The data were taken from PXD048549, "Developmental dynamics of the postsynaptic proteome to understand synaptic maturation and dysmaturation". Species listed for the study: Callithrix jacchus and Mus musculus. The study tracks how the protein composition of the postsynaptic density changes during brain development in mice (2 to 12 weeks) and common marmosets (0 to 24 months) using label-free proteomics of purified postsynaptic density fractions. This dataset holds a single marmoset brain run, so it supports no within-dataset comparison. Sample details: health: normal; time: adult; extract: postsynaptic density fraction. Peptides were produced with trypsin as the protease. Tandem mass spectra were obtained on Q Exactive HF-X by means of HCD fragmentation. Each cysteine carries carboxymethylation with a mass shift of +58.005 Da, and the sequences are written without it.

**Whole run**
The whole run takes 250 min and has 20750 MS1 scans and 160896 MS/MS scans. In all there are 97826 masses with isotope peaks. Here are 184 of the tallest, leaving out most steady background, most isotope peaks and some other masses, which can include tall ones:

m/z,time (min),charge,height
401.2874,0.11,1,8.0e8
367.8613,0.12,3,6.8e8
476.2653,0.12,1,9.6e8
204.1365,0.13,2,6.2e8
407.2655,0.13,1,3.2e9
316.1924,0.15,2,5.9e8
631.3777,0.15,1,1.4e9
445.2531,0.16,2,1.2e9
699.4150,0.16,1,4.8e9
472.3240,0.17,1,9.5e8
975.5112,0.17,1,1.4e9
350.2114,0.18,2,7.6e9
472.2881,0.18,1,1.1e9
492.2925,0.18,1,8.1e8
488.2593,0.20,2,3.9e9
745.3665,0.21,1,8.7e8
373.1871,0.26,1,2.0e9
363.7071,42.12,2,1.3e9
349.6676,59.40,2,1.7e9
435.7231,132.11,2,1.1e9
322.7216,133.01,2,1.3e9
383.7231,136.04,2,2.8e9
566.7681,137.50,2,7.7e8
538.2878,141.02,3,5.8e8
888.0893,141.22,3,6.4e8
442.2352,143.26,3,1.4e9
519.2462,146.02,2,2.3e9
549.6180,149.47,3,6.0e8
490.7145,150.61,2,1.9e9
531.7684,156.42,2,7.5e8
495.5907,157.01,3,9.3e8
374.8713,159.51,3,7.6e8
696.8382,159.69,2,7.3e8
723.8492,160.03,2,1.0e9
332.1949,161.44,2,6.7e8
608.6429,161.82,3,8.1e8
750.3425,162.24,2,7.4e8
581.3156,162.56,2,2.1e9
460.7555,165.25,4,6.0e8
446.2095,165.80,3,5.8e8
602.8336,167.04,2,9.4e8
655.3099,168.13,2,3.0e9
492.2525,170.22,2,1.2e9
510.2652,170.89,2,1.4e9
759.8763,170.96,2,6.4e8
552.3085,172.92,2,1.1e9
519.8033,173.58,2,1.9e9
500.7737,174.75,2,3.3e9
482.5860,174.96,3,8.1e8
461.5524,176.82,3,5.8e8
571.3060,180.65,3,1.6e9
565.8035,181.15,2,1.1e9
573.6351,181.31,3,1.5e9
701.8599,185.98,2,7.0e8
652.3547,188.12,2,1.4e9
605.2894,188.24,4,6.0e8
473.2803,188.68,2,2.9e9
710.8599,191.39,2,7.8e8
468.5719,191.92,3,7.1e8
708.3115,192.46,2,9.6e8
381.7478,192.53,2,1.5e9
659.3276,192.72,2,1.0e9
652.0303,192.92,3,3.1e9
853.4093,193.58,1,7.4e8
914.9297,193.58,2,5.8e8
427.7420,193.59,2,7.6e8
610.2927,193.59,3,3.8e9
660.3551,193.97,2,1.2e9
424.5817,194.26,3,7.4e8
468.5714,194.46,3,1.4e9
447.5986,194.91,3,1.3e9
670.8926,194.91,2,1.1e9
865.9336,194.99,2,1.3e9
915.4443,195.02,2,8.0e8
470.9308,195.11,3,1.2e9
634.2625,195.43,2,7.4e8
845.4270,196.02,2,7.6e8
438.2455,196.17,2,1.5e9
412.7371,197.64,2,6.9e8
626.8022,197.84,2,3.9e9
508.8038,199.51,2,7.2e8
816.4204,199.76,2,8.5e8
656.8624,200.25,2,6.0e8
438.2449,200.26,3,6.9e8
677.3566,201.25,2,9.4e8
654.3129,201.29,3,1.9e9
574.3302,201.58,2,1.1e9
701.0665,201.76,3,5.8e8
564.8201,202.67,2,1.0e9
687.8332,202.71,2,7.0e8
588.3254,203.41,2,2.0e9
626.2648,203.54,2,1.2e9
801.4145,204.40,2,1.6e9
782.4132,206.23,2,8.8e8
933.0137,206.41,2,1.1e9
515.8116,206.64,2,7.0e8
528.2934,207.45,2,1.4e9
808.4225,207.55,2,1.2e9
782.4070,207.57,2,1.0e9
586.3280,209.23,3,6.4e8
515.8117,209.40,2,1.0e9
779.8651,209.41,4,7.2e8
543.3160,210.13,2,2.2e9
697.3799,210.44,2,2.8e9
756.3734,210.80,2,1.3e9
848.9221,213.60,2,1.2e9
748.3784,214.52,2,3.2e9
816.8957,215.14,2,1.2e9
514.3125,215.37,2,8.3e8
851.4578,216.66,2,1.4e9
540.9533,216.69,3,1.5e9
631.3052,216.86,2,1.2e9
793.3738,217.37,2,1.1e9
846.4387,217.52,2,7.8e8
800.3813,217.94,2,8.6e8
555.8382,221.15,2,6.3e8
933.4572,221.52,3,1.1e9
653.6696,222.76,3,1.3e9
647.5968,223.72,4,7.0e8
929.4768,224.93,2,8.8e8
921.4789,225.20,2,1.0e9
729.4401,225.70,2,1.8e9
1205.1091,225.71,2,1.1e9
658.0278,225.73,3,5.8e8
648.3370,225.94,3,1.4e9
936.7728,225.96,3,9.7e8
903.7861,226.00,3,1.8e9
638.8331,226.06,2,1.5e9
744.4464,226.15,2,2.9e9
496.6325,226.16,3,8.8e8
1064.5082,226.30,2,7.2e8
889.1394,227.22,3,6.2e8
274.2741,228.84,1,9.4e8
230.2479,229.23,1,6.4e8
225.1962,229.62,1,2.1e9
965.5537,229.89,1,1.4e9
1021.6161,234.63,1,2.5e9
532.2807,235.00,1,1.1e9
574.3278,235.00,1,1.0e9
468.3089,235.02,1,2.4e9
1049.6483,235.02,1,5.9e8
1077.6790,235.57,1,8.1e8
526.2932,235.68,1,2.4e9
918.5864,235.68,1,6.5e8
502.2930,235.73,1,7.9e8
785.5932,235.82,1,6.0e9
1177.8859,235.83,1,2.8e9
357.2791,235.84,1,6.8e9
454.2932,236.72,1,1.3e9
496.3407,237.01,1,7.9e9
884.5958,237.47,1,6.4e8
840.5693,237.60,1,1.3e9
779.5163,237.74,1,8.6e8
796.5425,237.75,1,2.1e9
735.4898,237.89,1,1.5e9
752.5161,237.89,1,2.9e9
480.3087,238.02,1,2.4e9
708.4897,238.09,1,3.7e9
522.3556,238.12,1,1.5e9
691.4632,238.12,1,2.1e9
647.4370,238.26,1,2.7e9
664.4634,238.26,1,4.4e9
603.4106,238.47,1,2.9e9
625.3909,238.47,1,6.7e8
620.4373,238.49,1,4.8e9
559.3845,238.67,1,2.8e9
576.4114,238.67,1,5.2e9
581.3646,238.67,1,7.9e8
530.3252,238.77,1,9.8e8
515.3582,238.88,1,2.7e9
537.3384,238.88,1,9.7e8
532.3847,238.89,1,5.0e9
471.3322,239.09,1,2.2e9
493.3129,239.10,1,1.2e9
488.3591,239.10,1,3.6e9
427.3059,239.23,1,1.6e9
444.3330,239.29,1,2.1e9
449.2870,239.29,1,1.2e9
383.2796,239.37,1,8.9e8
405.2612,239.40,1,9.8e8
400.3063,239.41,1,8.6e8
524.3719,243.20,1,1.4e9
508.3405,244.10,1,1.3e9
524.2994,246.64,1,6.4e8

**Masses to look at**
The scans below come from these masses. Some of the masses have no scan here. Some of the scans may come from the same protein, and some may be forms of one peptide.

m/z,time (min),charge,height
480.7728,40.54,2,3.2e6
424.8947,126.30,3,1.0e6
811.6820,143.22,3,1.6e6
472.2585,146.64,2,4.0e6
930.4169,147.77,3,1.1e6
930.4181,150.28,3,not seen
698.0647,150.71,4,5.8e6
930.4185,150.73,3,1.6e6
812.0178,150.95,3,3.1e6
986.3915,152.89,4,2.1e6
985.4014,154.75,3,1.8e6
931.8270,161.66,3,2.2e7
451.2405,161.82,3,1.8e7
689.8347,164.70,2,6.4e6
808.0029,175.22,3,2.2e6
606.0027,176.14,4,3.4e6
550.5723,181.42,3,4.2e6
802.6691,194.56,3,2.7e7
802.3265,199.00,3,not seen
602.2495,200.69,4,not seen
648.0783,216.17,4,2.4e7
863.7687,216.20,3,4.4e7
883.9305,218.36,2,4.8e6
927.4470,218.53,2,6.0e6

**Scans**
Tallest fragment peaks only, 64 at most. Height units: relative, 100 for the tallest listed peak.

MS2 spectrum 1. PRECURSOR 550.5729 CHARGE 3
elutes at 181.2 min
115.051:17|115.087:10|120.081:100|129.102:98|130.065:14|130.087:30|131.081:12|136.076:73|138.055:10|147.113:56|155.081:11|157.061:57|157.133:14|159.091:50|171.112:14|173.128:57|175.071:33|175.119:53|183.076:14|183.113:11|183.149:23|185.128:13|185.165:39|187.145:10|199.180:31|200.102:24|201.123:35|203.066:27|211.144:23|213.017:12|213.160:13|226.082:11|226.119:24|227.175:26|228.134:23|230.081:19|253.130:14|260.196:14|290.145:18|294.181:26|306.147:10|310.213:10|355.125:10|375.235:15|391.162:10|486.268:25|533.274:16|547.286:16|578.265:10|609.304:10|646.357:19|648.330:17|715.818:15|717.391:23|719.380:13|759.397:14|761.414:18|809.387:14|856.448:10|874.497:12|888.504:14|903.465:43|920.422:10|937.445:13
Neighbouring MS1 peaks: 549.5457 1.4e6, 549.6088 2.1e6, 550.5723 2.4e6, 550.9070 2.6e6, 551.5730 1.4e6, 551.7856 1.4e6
Annotated peaks: imm. F at 120.08, y1-H2O at 129.10, y1 at 147.11, imm. W at 159.09, a2 at 175.07, y1-NH3 at 130.09, b2 at 203.07, y2 at 294.18, y11-NH3++ at 715.82, y6 at 809.39, y7 at 937.45, y7-NH3 at 920.42, y4 at 609.30
Assignment: SDQNMHQAEEWFK
How sure: secure
Also possible: none

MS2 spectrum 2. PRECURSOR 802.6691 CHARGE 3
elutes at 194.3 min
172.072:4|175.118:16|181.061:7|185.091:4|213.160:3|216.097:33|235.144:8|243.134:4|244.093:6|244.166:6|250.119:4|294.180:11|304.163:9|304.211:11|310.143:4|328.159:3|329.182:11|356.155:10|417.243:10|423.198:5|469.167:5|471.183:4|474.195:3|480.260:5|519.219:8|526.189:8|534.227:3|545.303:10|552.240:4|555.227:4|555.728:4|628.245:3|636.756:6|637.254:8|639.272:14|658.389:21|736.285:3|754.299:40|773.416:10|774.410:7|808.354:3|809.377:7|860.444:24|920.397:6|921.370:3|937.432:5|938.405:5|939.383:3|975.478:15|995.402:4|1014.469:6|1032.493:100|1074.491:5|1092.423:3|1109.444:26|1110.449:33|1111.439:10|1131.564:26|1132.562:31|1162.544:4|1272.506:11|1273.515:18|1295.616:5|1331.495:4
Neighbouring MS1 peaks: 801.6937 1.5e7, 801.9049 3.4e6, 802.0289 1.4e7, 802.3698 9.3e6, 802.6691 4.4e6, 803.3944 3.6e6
Annotated peaks: b2 at 216.10, y2 at 294.18, b3 at 329.18, y6 at 809.38, y8 at 1074.49, y3 at 480.26, y7 at 937.43, b11 at 1331.50
Assignment: SQLECHSDQNMHQAEEWFK at M+1
How sure: probable
Also possible: none

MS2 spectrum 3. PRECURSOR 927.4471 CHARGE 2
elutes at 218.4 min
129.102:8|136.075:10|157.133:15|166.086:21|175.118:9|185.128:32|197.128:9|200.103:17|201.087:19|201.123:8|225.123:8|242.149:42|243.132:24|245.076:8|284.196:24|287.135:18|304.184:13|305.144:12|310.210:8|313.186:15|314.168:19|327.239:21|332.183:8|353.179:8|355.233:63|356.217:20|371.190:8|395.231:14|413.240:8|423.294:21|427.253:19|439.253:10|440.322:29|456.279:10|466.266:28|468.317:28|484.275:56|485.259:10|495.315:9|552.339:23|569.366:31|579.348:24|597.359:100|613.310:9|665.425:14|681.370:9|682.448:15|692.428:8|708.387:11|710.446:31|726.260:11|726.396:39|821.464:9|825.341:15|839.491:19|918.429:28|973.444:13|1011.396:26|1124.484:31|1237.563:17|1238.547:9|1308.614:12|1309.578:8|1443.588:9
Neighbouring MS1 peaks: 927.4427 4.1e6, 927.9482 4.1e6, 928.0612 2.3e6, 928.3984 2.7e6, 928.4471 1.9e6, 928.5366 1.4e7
Annotated peaks: b10 at 1124.48, precursor-H2O++ at 918.43, b9 at 1011.40, y3-H2O at 287.14, b11 at 1237.56, b7 at 825.34, y3 at 305.14, b12 at 1308.61, b6 at 726.26
Assignment: SNHEEEVADLLAQIQAS
How sure: probable
Also possible: none

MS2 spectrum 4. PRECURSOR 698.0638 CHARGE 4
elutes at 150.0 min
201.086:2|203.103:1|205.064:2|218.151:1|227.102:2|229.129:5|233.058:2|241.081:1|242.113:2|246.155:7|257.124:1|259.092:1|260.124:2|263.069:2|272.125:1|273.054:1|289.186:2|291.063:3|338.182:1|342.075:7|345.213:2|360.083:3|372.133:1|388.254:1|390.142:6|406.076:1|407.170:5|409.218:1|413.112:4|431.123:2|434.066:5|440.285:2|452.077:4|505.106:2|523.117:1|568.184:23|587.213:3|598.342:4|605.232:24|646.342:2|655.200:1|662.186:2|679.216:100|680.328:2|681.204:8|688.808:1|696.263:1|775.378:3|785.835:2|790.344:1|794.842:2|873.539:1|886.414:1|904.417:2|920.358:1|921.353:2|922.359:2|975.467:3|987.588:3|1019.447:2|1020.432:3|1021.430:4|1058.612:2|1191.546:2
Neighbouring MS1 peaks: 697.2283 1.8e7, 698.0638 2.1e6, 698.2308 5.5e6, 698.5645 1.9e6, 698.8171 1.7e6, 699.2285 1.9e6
Annotated peaks: y7 at 775.38, y9 at 975.47, y8 at 904.42, y6 at 646.34, y3 at 289.19, b13++ at 794.84, b13-H2O++ at 785.84, y4 at 388.25, y2 at 218.15, y8-H2O at 886.41
Assignment: EVKEEEAEEKEEEPEAEEEEVAAK
How sure: probable
Also possible: none

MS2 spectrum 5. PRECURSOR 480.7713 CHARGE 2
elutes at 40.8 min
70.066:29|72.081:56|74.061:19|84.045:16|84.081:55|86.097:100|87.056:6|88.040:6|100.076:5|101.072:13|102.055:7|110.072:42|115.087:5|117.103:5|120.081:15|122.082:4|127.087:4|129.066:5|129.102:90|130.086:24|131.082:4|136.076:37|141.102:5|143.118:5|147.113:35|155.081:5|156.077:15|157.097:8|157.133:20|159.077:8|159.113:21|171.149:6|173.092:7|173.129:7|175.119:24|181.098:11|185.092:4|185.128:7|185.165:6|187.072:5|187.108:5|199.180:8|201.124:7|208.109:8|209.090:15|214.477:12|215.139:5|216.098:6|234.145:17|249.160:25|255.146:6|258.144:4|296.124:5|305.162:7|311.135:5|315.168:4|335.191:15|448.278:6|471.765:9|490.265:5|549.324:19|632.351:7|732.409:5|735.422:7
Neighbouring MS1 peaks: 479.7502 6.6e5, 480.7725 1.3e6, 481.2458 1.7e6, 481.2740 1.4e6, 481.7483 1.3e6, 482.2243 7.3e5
Annotated peaks: imm. L/I at 86.10, y1-H2O at 129.10, imm. V at 72.08, imm. K-NH3 at 84.08, y1 at 147.11, imm. P at 70.07, y1-NH3 at 130.09, imm. T at 74.06, y5 at 549.32, y2 at 234.15, imm. Q-NH3 at 84.05, y3 at 335.19, b2-NH3 at 209.09, a1 at 101.07, precursor-H2O++ at 471.77, b2-H2O at 208.11, y7 at 735.42, y4 at 448.28, b3-NH3 at 296.12
Assignment: QPSVTITSK
How sure: secure
Also possible: none

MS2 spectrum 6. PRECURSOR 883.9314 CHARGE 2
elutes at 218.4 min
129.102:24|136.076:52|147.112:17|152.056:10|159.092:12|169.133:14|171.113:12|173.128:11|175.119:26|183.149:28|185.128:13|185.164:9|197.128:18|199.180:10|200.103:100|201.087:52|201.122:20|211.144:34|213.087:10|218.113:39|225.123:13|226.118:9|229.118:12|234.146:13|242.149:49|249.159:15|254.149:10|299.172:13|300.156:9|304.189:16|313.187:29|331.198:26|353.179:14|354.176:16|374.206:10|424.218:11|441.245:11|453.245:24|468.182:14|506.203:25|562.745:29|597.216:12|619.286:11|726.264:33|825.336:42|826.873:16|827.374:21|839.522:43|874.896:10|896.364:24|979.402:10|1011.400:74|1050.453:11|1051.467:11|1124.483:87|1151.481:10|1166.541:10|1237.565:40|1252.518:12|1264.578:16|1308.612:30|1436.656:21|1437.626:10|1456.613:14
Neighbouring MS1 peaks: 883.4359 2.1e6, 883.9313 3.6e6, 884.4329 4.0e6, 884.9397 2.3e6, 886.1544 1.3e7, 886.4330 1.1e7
Relative to scan 3, the neutral mass is about 87.03 Da lighter. Recurring here: that scan's b6, b7, b9, b10, b11 and b12. Shifted by that mass: scan 3's y3 to 218.11 (y2 here).
Annotated peaks: y2-H2O at 200.10, b10 at 1124.48, b9 at 1011.40, y2-NH3 at 201.09, b7 at 825.34, b11 at 1237.57, y2 at 218.11, b6 at 726.26, b12 at 1308.61, y3-H2O at 313.19, b10++ at 562.75, y3 at 331.20, b9++ at 506.20, b8 at 896.36, b13 at 1436.66, b4 at 468.18, b5 at 597.22, y4-H2O at 441.25, b11++ at 619.29, internal-EVA at 300.16
Assignment: SNHEEEVADLLAQIQA
How sure: secure
Also possible: none

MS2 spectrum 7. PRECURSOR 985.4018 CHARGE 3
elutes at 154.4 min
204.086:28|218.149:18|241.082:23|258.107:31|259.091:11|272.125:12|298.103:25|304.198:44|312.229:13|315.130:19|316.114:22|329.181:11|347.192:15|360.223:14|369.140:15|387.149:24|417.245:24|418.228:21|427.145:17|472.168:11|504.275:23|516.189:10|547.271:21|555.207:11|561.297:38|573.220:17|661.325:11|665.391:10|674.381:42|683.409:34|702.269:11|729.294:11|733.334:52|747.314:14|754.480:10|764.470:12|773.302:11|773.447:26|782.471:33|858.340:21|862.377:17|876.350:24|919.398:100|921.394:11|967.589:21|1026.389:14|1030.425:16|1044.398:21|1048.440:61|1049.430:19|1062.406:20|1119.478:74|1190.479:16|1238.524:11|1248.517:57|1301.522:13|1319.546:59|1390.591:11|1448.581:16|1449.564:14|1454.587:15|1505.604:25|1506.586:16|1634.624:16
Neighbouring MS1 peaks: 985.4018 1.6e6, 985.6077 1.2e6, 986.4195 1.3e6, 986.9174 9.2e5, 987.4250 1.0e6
Annotated peaks: y9 at 919.40, y11 at 1119.48, y10 at 1048.44, y12 at 1248.52, y7 at 733.33, internal-EQ at 258.11, internal-EEG-H2O at 298.10, b8 at 876.35, internal-EQE at 387.15, internal-EE-H2O at 241.08, internal-EEG at 316.11, y5 at 547.27, y4 at 418.23, b8-H2O at 858.34, internal-GEQ at 315.13, y2 at 218.15, y8 at 862.38, b11 at 1190.48, b15 at 1634.62, y10-H2O at 1030.43, y3 at 347.19, internal-EQE-H2O at 369.14, b7 at 747.31, internal-AEA at 272.13, b5-H2O at 472.17, y3-H2O at 329.18, internal-EE at 259.09, internal-EQEE at 516.19
Assignment: EGSSEKEEGEQEEGEAEAEGEGEEAEAK at M+1
How sure: secure
Also possible: none

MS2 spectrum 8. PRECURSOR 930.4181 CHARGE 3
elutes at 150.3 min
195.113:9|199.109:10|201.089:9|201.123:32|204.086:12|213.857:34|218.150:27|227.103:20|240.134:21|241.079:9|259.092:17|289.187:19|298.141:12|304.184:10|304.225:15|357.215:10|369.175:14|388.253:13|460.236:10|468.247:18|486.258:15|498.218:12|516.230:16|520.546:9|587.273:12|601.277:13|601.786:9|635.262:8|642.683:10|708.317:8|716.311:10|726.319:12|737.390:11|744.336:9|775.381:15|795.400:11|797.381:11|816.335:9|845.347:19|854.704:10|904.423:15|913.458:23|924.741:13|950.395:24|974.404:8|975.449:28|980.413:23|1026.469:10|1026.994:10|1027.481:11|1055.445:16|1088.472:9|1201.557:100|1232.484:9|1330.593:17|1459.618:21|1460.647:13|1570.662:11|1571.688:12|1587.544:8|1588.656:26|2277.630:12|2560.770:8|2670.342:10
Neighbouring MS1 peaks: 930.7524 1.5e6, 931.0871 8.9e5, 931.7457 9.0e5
Same neutral mass as scan 4, at another charge and at about the same time. Shared peaks include scan 4's y2, y3, y4, y7, y8 and y9.
Annotated peaks: b10 at 1201.56, a2 at 201.12, y9 at 975.45, y2 at 218.15, b13 at 1588.66, b12 at 1459.62, internal-EP at 227.10, y3 at 289.19, b4-H2O at 468.25, b11 at 1330.59, internal-EE at 259.09, b9-H2O at 1055.45, internal-KEEE at 516.23, y8 at 904.42, b4 at 486.26, y7 at 775.38, b10++ at 601.28, precursor-NH3+++ at 924.74, y4 at 388.25, b13-NH3 at 1571.69, b6-H2O at 726.32, internal-PEA at 298.14, b7-H2O at 797.38, b13-H2O at 1570.66, b3 at 357.22, internal-EP-CO at 199.11, b6 at 744.34, internal-EE-H2O at 241.08
Assignment: EVKEEEAEEKEEEPEAEEEEVAAK
How sure: secure
Also possible: none

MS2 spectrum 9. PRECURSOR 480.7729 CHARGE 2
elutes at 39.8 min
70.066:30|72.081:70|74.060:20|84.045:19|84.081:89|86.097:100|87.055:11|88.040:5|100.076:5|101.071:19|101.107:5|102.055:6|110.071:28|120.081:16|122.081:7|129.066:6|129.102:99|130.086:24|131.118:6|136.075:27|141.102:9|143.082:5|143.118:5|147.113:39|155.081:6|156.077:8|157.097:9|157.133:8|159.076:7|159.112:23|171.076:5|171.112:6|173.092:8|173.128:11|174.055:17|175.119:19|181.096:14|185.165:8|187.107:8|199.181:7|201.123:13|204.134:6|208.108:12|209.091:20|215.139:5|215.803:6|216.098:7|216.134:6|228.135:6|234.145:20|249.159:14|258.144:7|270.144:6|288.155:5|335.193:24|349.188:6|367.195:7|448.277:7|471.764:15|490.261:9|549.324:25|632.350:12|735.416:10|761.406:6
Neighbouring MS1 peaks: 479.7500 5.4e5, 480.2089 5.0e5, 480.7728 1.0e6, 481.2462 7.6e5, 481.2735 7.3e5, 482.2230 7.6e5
The same precursor as scan 5. Shared peaks include that scan's y1, y2, y3, y4 and y5.
Annotated peaks: imm. L/I at 86.10, y1-H2O at 129.10, imm. K-NH3 at 84.08, imm. V at 72.08, y1 at 147.11, imm. P at 70.07, y5 at 549.32, y1-NH3 at 130.09, y3 at 335.19, b2-NH3 at 209.09, y2 at 234.15, imm. T at 74.06, imm. Q-NH3 at 84.05, a1 at 101.07, precursor-H2O++ at 471.76, b2-H2O at 208.11, y4 at 448.28, internal-SVT-H2O at 270.14, y2-H2O at 216.13, internal-SVT at 288.16, imm. K at 101.11
Assignment: QPSVTITSK
How sure: secure
Also possible: none

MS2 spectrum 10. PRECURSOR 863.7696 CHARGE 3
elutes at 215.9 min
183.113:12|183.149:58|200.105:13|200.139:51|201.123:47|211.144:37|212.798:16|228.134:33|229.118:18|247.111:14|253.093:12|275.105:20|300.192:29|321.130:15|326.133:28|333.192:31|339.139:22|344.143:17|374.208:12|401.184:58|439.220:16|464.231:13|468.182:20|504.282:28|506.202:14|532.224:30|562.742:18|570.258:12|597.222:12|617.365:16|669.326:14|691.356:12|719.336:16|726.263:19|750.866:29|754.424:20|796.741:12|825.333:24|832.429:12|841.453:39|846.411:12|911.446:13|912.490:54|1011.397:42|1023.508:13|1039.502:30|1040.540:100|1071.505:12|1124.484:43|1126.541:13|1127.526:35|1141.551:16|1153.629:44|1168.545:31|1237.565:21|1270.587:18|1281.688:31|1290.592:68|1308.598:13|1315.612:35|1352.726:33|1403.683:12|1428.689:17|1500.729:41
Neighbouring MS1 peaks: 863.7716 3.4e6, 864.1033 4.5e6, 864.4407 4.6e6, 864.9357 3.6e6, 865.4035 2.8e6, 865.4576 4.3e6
Compared with scan 3, the neutral mass is about 735.41 Da heavier. The peaks in common include that scan's b6, b7, b9, b10, b11 and b12. Moved by the same mass: that scan's y3 to 1040.54 (y9 here).
Annotated peaks: y9 at 1040.54, b12-H2O at 1290.59, y8 at 912.49, internal-TV at 201.12, y10 at 1153.63, b10 at 1124.48, b9 at 1011.40, y7 at 841.45, y12 at 1352.73, y11 at 1281.69, y4 at 504.28, b7 at 825.33, b3 at 339.14, b11 at 1237.57, b4 at 468.18, y6 at 754.42, b6 at 726.26, internal-EV at 229.12, b10++ at 562.74, y5 at 617.37, b3-H2O at 321.13, b9++ at 506.20, b12 at 1308.60, y9-NH3 at 1023.51, b5 at 597.22, internal-TV-H2O at 183.11, y21+++ at 796.74
Assignment: SNHEEEVADLLAQIQASHITVER
How sure: secure
Also possible: none

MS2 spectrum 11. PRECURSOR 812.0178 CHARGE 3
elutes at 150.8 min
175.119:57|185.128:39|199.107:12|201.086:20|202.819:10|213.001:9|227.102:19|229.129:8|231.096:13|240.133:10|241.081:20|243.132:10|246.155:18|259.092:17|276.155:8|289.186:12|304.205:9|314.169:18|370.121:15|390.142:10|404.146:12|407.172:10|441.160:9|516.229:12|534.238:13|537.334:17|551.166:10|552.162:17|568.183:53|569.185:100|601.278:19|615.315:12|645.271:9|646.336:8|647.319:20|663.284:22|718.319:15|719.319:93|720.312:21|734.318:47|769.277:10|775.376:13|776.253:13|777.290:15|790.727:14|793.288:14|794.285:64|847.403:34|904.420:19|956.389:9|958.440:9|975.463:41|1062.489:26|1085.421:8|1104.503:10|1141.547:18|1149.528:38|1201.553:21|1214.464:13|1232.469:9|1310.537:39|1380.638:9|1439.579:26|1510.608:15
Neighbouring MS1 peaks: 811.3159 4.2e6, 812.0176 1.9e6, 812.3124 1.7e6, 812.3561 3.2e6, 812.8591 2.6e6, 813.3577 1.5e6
Annotated peaks: y9 at 975.46, y11 at 1201.55, b2-H2O at 241.08, y11++ at 601.28, y8 at 904.42, b2 at 259.09, b3-H2O at 370.12, y7 at 775.38, a2 at 231.10, b10-H2O at 1214.46, y3 at 289.19, y10 at 1104.50, y9-NH3 at 958.44, b4-H2O at 441.16, b10 at 1232.47, b8-H2O at 956.39, y6 at 646.34, b9-H2O at 1085.42
Assignment: EEEAEEKEEEPEAEEEEVAAK at M+1
How sure: probable
Also possible: none

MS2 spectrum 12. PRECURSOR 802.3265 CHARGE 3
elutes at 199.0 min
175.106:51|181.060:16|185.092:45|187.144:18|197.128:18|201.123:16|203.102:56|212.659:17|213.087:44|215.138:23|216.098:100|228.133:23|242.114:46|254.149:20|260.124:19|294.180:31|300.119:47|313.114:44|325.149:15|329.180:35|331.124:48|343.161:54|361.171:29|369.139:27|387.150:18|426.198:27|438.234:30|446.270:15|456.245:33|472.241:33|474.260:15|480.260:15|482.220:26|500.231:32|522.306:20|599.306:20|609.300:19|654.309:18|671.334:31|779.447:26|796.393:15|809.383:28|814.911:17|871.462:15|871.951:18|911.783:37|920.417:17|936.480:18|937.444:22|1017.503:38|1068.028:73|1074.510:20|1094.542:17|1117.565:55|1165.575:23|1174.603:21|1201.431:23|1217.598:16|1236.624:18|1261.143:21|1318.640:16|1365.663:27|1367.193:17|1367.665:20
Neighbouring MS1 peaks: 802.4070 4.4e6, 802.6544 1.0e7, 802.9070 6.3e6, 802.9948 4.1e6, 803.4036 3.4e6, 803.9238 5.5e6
Compared with scan 1, the neutral mass is about 755.26 Da heavier. The peaks in common include that scan's y2, y4, y6 and y7.
Annotated peaks: b2 at 216.10, b3 at 329.18, y2 at 294.18, y6 at 809.38, y7 at 937.44, y8 at 1074.51, y4 at 609.30, y7-NH3 at 920.42, y3 at 480.26
Assignment: SQLECHSDQNMHQAEEWFK
How sure: probable
Also possible: none

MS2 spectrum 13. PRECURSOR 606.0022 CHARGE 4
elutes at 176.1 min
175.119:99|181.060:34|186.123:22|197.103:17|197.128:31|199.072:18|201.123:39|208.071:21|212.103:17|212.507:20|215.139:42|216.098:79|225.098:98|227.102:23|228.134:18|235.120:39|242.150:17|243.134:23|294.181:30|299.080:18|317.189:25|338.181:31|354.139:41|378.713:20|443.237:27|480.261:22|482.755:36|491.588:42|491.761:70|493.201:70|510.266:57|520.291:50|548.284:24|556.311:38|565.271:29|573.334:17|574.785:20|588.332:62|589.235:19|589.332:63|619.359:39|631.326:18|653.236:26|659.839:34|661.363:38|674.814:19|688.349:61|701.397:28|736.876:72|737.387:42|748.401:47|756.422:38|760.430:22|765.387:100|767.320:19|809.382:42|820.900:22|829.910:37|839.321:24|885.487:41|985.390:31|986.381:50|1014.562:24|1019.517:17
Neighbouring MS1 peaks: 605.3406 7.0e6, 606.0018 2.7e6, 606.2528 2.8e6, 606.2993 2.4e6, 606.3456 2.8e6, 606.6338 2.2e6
Against scan 12, this peptide measures about 16.02 Da heavier. The peaks in common include scan 12's b2, y2, y3 and y6.
Annotated peaks: b2 at 216.10, y6 at 809.38, y2 at 294.18, y3 at 480.26, b2-NH3 at 199.07
Assignment: SQLECHSDQNM(ox)HQAEEWFK
How sure: uncertain
Also possible: none

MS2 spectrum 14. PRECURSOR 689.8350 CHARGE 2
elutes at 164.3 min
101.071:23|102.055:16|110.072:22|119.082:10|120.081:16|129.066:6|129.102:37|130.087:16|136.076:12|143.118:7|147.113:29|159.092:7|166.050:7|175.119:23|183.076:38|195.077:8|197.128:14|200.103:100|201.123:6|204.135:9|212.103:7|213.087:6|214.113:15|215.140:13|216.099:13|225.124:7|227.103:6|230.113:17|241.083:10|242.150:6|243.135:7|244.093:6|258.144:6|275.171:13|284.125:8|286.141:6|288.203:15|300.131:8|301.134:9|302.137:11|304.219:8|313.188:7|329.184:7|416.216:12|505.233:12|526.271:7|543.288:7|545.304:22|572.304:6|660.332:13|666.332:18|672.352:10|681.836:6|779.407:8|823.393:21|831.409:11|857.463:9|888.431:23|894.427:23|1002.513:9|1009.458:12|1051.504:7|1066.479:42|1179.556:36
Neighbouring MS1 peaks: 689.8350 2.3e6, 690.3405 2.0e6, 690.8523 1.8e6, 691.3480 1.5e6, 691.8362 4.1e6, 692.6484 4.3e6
Annotated peaks: b2 at 200.10, y9 at 1066.48, b2-NH3 at 183.08, y10 at 1179.56, y7 at 894.43, y1 at 175.12, imm. Q at 101.07, y4 at 545.30, y6 at 823.39, imm. E at 102.06, y2 at 288.20, internal-EI-CO at 215.14, internal-DQ-CO at 216.10, y5 at 660.33, y8++ at 505.23, imm. Y at 136.08, y8 at 1009.46, b3 at 313.19, internal-EI-H2O at 225.12, internal-EI at 243.14, internal-QL at 242.15, internal-LGD at 286.14, internal-DQ at 244.09
Assignment: AQLGDAYDQEIR
How sure: secure
Also possible: none

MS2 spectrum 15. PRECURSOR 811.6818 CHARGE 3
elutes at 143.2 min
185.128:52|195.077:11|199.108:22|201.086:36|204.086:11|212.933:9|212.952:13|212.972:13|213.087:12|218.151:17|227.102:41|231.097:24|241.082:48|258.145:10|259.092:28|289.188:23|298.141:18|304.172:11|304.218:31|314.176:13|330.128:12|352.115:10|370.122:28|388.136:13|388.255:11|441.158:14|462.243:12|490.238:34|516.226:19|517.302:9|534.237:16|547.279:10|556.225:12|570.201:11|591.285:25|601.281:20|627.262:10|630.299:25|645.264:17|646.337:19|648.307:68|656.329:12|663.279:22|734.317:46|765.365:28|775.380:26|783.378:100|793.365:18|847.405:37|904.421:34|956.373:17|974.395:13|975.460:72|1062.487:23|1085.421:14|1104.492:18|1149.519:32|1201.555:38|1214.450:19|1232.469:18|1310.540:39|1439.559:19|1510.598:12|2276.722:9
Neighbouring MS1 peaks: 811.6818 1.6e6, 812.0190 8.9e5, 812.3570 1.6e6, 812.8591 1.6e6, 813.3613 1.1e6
Against scan 4, the neutral mass is about 356.20 Da lighter. Shared peaks include that scan's y2, y3, y4, y6, y7, y8 and y9.
Annotated peaks: y9 at 975.46, b2-H2O at 241.08, y11 at 1201.56, y8 at 904.42, b2 at 259.09, b3-H2O at 370.12, y7 at 775.38, a2 at 231.10, y3 at 289.19, y11++ at 601.28, internal-EEKE at 516.23, b10-H2O at 1214.45, y6 at 646.34, b10 at 1232.47, internal-PEA at 298.14, y10 at 1104.49, b8-H2O at 956.37, y2 at 218.15, b4-H2O at 441.16, b9-H2O at 1085.42, b3 at 388.14, b8 at 974.40, internal-EEA at 330.13, internal-PEAEE at 556.23, b5-H2O at 570.20, y4 at 388.26, y5 at 517.30
Assignment: EEEAEEKEEEPEAEEEEVAAK
How sure: secure
Also possible: none

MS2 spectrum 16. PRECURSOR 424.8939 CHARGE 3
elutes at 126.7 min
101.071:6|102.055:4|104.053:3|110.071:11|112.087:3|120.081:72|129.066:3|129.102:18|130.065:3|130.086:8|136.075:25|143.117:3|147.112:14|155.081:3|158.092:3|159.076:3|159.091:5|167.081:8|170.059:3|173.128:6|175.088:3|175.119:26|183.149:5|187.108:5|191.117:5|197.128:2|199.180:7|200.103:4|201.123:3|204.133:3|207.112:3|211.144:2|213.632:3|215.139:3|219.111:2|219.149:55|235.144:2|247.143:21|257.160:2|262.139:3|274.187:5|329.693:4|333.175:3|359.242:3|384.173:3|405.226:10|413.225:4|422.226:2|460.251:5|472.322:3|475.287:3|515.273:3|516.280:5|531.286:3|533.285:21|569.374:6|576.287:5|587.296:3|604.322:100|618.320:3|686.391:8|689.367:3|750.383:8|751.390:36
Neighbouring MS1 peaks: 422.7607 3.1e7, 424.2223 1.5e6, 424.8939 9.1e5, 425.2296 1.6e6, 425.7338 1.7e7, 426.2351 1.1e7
Annotated peaks: y1 at 175.12, imm. Y at 136.08, imm. H at 110.07, a2 at 101.07, y4 at 576.29, y3 at 413.23, b2 at 129.07, y5 at 689.37, imm. R-NH3 at 112.09, y1-NH3 at 158.09, y7++ at 422.23
Assignment: AGSITGPLYTHR
How sure: uncertain
Also possible: none

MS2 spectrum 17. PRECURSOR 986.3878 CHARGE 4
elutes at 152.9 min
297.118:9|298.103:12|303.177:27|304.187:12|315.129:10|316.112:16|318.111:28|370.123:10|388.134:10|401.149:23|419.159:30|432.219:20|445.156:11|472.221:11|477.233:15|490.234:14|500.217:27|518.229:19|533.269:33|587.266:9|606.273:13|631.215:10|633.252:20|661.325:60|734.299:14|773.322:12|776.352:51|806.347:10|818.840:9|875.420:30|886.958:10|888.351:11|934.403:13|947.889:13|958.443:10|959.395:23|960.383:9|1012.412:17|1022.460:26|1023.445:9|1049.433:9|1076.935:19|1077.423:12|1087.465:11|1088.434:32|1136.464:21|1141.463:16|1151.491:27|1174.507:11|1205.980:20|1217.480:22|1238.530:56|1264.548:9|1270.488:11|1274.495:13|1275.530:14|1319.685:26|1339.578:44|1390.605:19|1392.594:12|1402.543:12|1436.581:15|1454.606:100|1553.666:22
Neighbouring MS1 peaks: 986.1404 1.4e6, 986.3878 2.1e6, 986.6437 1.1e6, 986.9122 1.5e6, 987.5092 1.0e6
Annotated peaks: b10 at 1088.43, b9 at 959.40, b11 at 1217.48, y11 at 1136.46, y22++ at 1205.98, y20++ at 1076.94, y19++ at 1012.41, b3 at 316.11, y21++ at 1141.46, y5 at 477.23, y6 at 606.27, y18++ at 947.89, y9 at 934.40, b12 at 1274.50, b3-H2O at 298.10, b13 at 1402.54, y14 at 1392.59, y23++ at 1270.49, b8 at 888.35, b4 at 445.16, y8 at 806.35, b6 at 631.22, internal-EEE at 388.13, internal-EEE-H2O at 370.12, internal-EGQ at 315.13, y10 at 1049.43, y16++ at 818.84, y12 at 1264.55, internal-EGQ-H2O at 297.12
Assignment: GEEEGEKEAEEGQEEEEEEEDEGAKSDQAEEGGSEK at M+1
How sure: probable
Also possible: GEEEGEKEAEEGQ(deam)EEEEEEEDEGAKSDQAEEGGSEK (outside chance)
Either deamidation, or the instrument picked a heavier isotope.

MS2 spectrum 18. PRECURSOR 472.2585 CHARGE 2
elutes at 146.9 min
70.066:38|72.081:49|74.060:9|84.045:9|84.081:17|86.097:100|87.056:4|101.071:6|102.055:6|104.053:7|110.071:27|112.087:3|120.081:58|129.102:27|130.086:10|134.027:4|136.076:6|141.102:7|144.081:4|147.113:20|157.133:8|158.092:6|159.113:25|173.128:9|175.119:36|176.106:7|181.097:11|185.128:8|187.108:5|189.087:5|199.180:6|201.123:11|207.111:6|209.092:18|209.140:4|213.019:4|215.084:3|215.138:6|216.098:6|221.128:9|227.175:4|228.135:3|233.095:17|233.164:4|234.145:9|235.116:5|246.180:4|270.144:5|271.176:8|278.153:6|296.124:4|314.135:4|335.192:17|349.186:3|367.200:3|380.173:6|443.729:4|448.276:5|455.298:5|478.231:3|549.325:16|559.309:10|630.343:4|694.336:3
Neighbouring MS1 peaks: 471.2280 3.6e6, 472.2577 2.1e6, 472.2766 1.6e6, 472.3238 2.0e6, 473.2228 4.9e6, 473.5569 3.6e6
Against scan 5, the neutral mass is about 17.03 Da lighter. Shared peaks include scan 5's y1, y2, y3, y4 and y5.
Annotated peaks: imm. L/I at 86.10, imm. V at 72.08, imm. P at 70.07, y1-H2O at 129.10, internal-SV-CO at 159.11, y1 at 147.11, b2 at 209.09, imm. K-NH3 at 84.08, y3 at 335.19, y5 at 549.33, a2 at 181.10, internal-VT at 201.12, y1-NH3 at 130.09, internal-VT-CO at 173.13, a1 at 84.05, imm. T at 74.06, y2 at 234.15, imm. Q at 101.07, internal-TI at 215.14, internal-SV at 187.11, y4 at 448.28, internal-TS at 189.09, b3 at 296.12, b5-H2O at 478.23
Assignment: (pyro)-QPSVTITSK
How sure: secure
Also possible: none

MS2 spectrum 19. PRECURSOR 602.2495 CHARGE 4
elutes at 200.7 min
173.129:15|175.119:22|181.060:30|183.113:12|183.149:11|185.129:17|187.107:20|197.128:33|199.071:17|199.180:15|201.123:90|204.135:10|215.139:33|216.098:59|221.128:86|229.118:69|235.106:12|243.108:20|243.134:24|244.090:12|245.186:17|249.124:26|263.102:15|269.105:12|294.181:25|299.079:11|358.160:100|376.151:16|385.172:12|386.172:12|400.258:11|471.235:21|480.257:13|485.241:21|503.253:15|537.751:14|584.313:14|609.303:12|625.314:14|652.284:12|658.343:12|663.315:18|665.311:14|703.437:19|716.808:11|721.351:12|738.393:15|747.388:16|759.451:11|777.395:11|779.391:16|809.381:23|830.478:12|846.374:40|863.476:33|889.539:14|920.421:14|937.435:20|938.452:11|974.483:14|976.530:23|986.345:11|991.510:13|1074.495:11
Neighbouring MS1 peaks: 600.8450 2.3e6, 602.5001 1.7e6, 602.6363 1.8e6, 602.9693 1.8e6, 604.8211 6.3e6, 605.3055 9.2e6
Relative to scan 12, this peptide measures about 1.01 Da heavier. Shared peaks include scan 12's b2, y2, y3, y4, y6, y7 and y8.
Annotated peaks: b2 at 216.10, y2 at 294.18, y6 at 809.38, y7 at 937.44, b2-NH3 at 199.07, y8++ at 537.75, y7-NH3 at 920.42, y3 at 480.26, y4 at 609.30, y8 at 1074.50
Assignment: SQLECHSDQN(deam)MHQAEEWFK
How sure: favoured
Also possible: SQLECHSDQ(deam)NMHQAEEWFK (outside chance)
The fragments leave the site open.

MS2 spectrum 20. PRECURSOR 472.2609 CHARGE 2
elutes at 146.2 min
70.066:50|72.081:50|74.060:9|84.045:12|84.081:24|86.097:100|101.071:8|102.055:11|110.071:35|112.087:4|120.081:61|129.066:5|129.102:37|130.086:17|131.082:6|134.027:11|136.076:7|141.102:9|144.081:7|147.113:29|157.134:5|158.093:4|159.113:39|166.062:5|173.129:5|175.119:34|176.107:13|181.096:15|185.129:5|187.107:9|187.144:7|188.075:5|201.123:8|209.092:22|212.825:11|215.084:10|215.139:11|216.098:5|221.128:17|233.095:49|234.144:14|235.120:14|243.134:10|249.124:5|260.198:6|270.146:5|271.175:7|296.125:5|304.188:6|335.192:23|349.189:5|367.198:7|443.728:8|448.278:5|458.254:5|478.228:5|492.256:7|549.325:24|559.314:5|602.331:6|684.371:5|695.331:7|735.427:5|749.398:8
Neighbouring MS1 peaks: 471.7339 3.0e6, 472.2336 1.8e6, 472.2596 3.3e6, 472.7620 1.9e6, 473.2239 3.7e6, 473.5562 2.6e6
Same precursor as scan 18. Recurring here: that scan's b2, b3, y1, y2, y3, y4 and y5.
Annotated peaks: imm. L/I at 86.10, imm. P at 70.07, imm. V at 72.08, y1-H2O at 129.10, y1 at 147.11, imm. K-NH3 at 84.08, y5 at 549.33, y3 at 335.19, b2 at 209.09, y1-NH3 at 130.09, a2 at 181.10, y2 at 234.14, a1 at 84.05, imm. T at 74.06, imm. Q at 101.07, y4 at 448.28, b5-H2O at 478.23, b3 at 296.13, y7 at 735.43
Assignment: (pyro)-QPSVTITSK
How sure: secure
Also possible: none

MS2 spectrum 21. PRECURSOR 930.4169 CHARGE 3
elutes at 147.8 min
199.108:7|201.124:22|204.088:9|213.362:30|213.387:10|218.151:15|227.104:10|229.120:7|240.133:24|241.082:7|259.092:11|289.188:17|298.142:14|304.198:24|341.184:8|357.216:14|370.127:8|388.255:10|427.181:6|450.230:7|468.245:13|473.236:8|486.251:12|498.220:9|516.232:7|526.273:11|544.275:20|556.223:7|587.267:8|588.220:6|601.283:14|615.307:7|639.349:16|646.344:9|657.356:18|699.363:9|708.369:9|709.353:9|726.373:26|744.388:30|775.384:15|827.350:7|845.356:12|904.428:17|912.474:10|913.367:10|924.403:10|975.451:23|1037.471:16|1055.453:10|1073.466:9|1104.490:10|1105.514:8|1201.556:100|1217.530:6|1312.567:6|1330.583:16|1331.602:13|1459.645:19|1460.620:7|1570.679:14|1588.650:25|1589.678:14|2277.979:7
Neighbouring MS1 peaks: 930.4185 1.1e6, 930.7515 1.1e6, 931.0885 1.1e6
Same neutral mass as scan 4, in a different charge state, but 2 min earlier. Recurring here: that scan's y2, y3, y4, y6, y7, y8 and y9.
Annotated peaks: b10 at 1201.56, y9 at 975.45, a2 at 201.12, b12 at 1459.65, y8 at 904.43, y3 at 289.19, b11 at 1330.58, y7 at 775.38, y2 at 218.15, b13-H2O at 1570.68, b3 at 357.22, internal-PEA at 298.14, b10++ at 601.28, b4-H2O at 468.25, b4 at 486.25, internal-EE at 259.09, internal-EP at 227.10, y4 at 388.26, precursor-H2O+++ at 924.40, b9-H2O at 1055.45, y10 at 1104.49, y6 at 646.34, b9 at 1073.47, internal-PEAEE at 556.22, internal-KEEE at 516.23, b5 at 615.31, b2 at 229.12, internal-EP-CO at 199.11, internal-EE-H2O at 241.08, internal-EPEA at 427.18, b11-H2O at 1312.57
Assignment: EVKEEEAEEKEEEPEAEEEEVAAK
How sure: secure
Also possible: none

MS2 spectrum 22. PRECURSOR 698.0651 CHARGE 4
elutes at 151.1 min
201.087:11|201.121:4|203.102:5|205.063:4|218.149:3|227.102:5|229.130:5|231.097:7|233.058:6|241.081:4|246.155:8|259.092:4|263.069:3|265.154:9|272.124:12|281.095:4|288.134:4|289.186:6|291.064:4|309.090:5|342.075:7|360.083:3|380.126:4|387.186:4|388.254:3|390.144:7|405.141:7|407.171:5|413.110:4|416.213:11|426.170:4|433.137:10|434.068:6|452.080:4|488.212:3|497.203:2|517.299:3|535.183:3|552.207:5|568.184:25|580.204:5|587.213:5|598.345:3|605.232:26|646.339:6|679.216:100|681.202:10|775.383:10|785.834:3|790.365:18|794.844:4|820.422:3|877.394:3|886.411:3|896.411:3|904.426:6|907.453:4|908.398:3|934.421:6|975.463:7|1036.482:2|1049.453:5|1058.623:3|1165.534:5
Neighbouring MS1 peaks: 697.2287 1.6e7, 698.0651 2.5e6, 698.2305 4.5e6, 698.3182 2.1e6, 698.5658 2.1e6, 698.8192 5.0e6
Same neutral mass as scan 8, at another charge. Recurring here: scan 8's y2, y3, y4, y7, y8 and y9.
Annotated peaks: y7 at 775.38, y9 at 975.46, y8 at 904.43, y6 at 646.34, y3 at 289.19, b13++ at 794.84, a2 at 201.12, b13-H2O++ at 785.83, y4 at 388.25, y8-H2O at 886.41, y2 at 218.15, y5 at 517.30
Assignment: EVKEEEAEEKEEEPEAEEEEVAAK
How sure: probable
Also possible: none
Probably mixed in: LSFDGSPASSTDGR, 2+, precursor 698.82. Ions: y8 at 790.37, y9 at 877.39, y10 at 934.42, y11 at 1049.45

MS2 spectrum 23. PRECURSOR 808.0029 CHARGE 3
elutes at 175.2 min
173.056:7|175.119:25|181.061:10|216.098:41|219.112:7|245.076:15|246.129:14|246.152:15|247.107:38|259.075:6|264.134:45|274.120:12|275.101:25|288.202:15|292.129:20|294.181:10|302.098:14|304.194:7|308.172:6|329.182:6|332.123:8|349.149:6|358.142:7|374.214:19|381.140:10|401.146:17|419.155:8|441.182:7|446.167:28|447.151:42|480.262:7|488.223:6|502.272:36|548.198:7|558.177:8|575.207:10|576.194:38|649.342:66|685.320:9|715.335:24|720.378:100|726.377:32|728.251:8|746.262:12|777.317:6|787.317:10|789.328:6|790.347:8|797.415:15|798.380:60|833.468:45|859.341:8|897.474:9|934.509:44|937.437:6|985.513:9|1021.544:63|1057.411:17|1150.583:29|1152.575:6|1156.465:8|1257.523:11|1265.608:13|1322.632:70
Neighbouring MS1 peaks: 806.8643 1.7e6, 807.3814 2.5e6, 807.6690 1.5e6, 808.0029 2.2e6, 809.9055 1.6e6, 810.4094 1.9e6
Annotated peaks: none made
Assignment: no reliable match

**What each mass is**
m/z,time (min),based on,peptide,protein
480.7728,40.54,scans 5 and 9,QPSVTITSK,NEFM
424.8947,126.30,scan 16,AGSITGPLYTHR (uncertain),"NEFM, if the peptide is right"
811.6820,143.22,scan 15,EEEAEEKEEEPEAEEEEVAAK,NEFM
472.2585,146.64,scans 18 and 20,(pyro)-QPSVTITSK,NEFM
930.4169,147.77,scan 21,EVKEEEAEEKEEEPEAEEEEVAAK,NEFM
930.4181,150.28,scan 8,EVKEEEAEEKEEEPEAEEEEVAAK,NEFM
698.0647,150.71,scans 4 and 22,EVKEEEAEEKEEEPEAEEEEVAAK,NEFM
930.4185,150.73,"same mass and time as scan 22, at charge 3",EVKEEEAEEKEEEPEAEEEEVAAK,NEFM
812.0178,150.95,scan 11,EEEAEEKEEEPEAEEEEVAAK at M+1,NEFM
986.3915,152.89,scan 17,GEEEGEKEAEEGQEEEEEEEDEGAKSDQAEEGGSEK at M+1,NEFM
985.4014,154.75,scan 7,EGSSEKEEGEQEEGEAEAEGEGEEAEAK at M+1,NEFM
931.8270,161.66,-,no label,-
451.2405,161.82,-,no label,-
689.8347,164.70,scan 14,AQLGDAYDQEIR,NEFM
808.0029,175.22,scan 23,no label,-
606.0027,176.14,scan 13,SQLECHSDQNM(ox)HQAEEWFK (uncertain),"NEFM, if the peptide is right"
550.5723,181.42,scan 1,SDQNMHQAEEWFK,NEFM
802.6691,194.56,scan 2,SQLECHSDQNMHQAEEWFK at M+1,NEFM
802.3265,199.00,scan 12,SQLECHSDQNMHQAEEWFK,NEFM
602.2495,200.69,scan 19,SQLECHSDQN(deam)MHQAEEWFK (site uncertain),NEFM
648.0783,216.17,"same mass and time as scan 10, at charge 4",SNHEEEVADLLAQIQASHITVER,NEFM
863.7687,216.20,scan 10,SNHEEEVADLLAQIQASHITVER,NEFM
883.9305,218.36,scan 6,SNHEEEVADLLAQIQA,NEFM
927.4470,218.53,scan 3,SNHEEEVADLLAQIQAS,NEFM

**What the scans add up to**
- Scans 1, 2, 3, 4, 5, 6, 7, 8, 9, 10, 11, 12, 14, 15, 17, 18, 19, 20, 21 and 22: 11 peptides of Neurofilament medium polypeptide (NEFM, A0A8I3WVA2). These scans cover residues 213-224, 305-327, 344-362, 497-505, 556-579 and 592-655 of its 921 residues. Scans 13 and 16 may belong here too.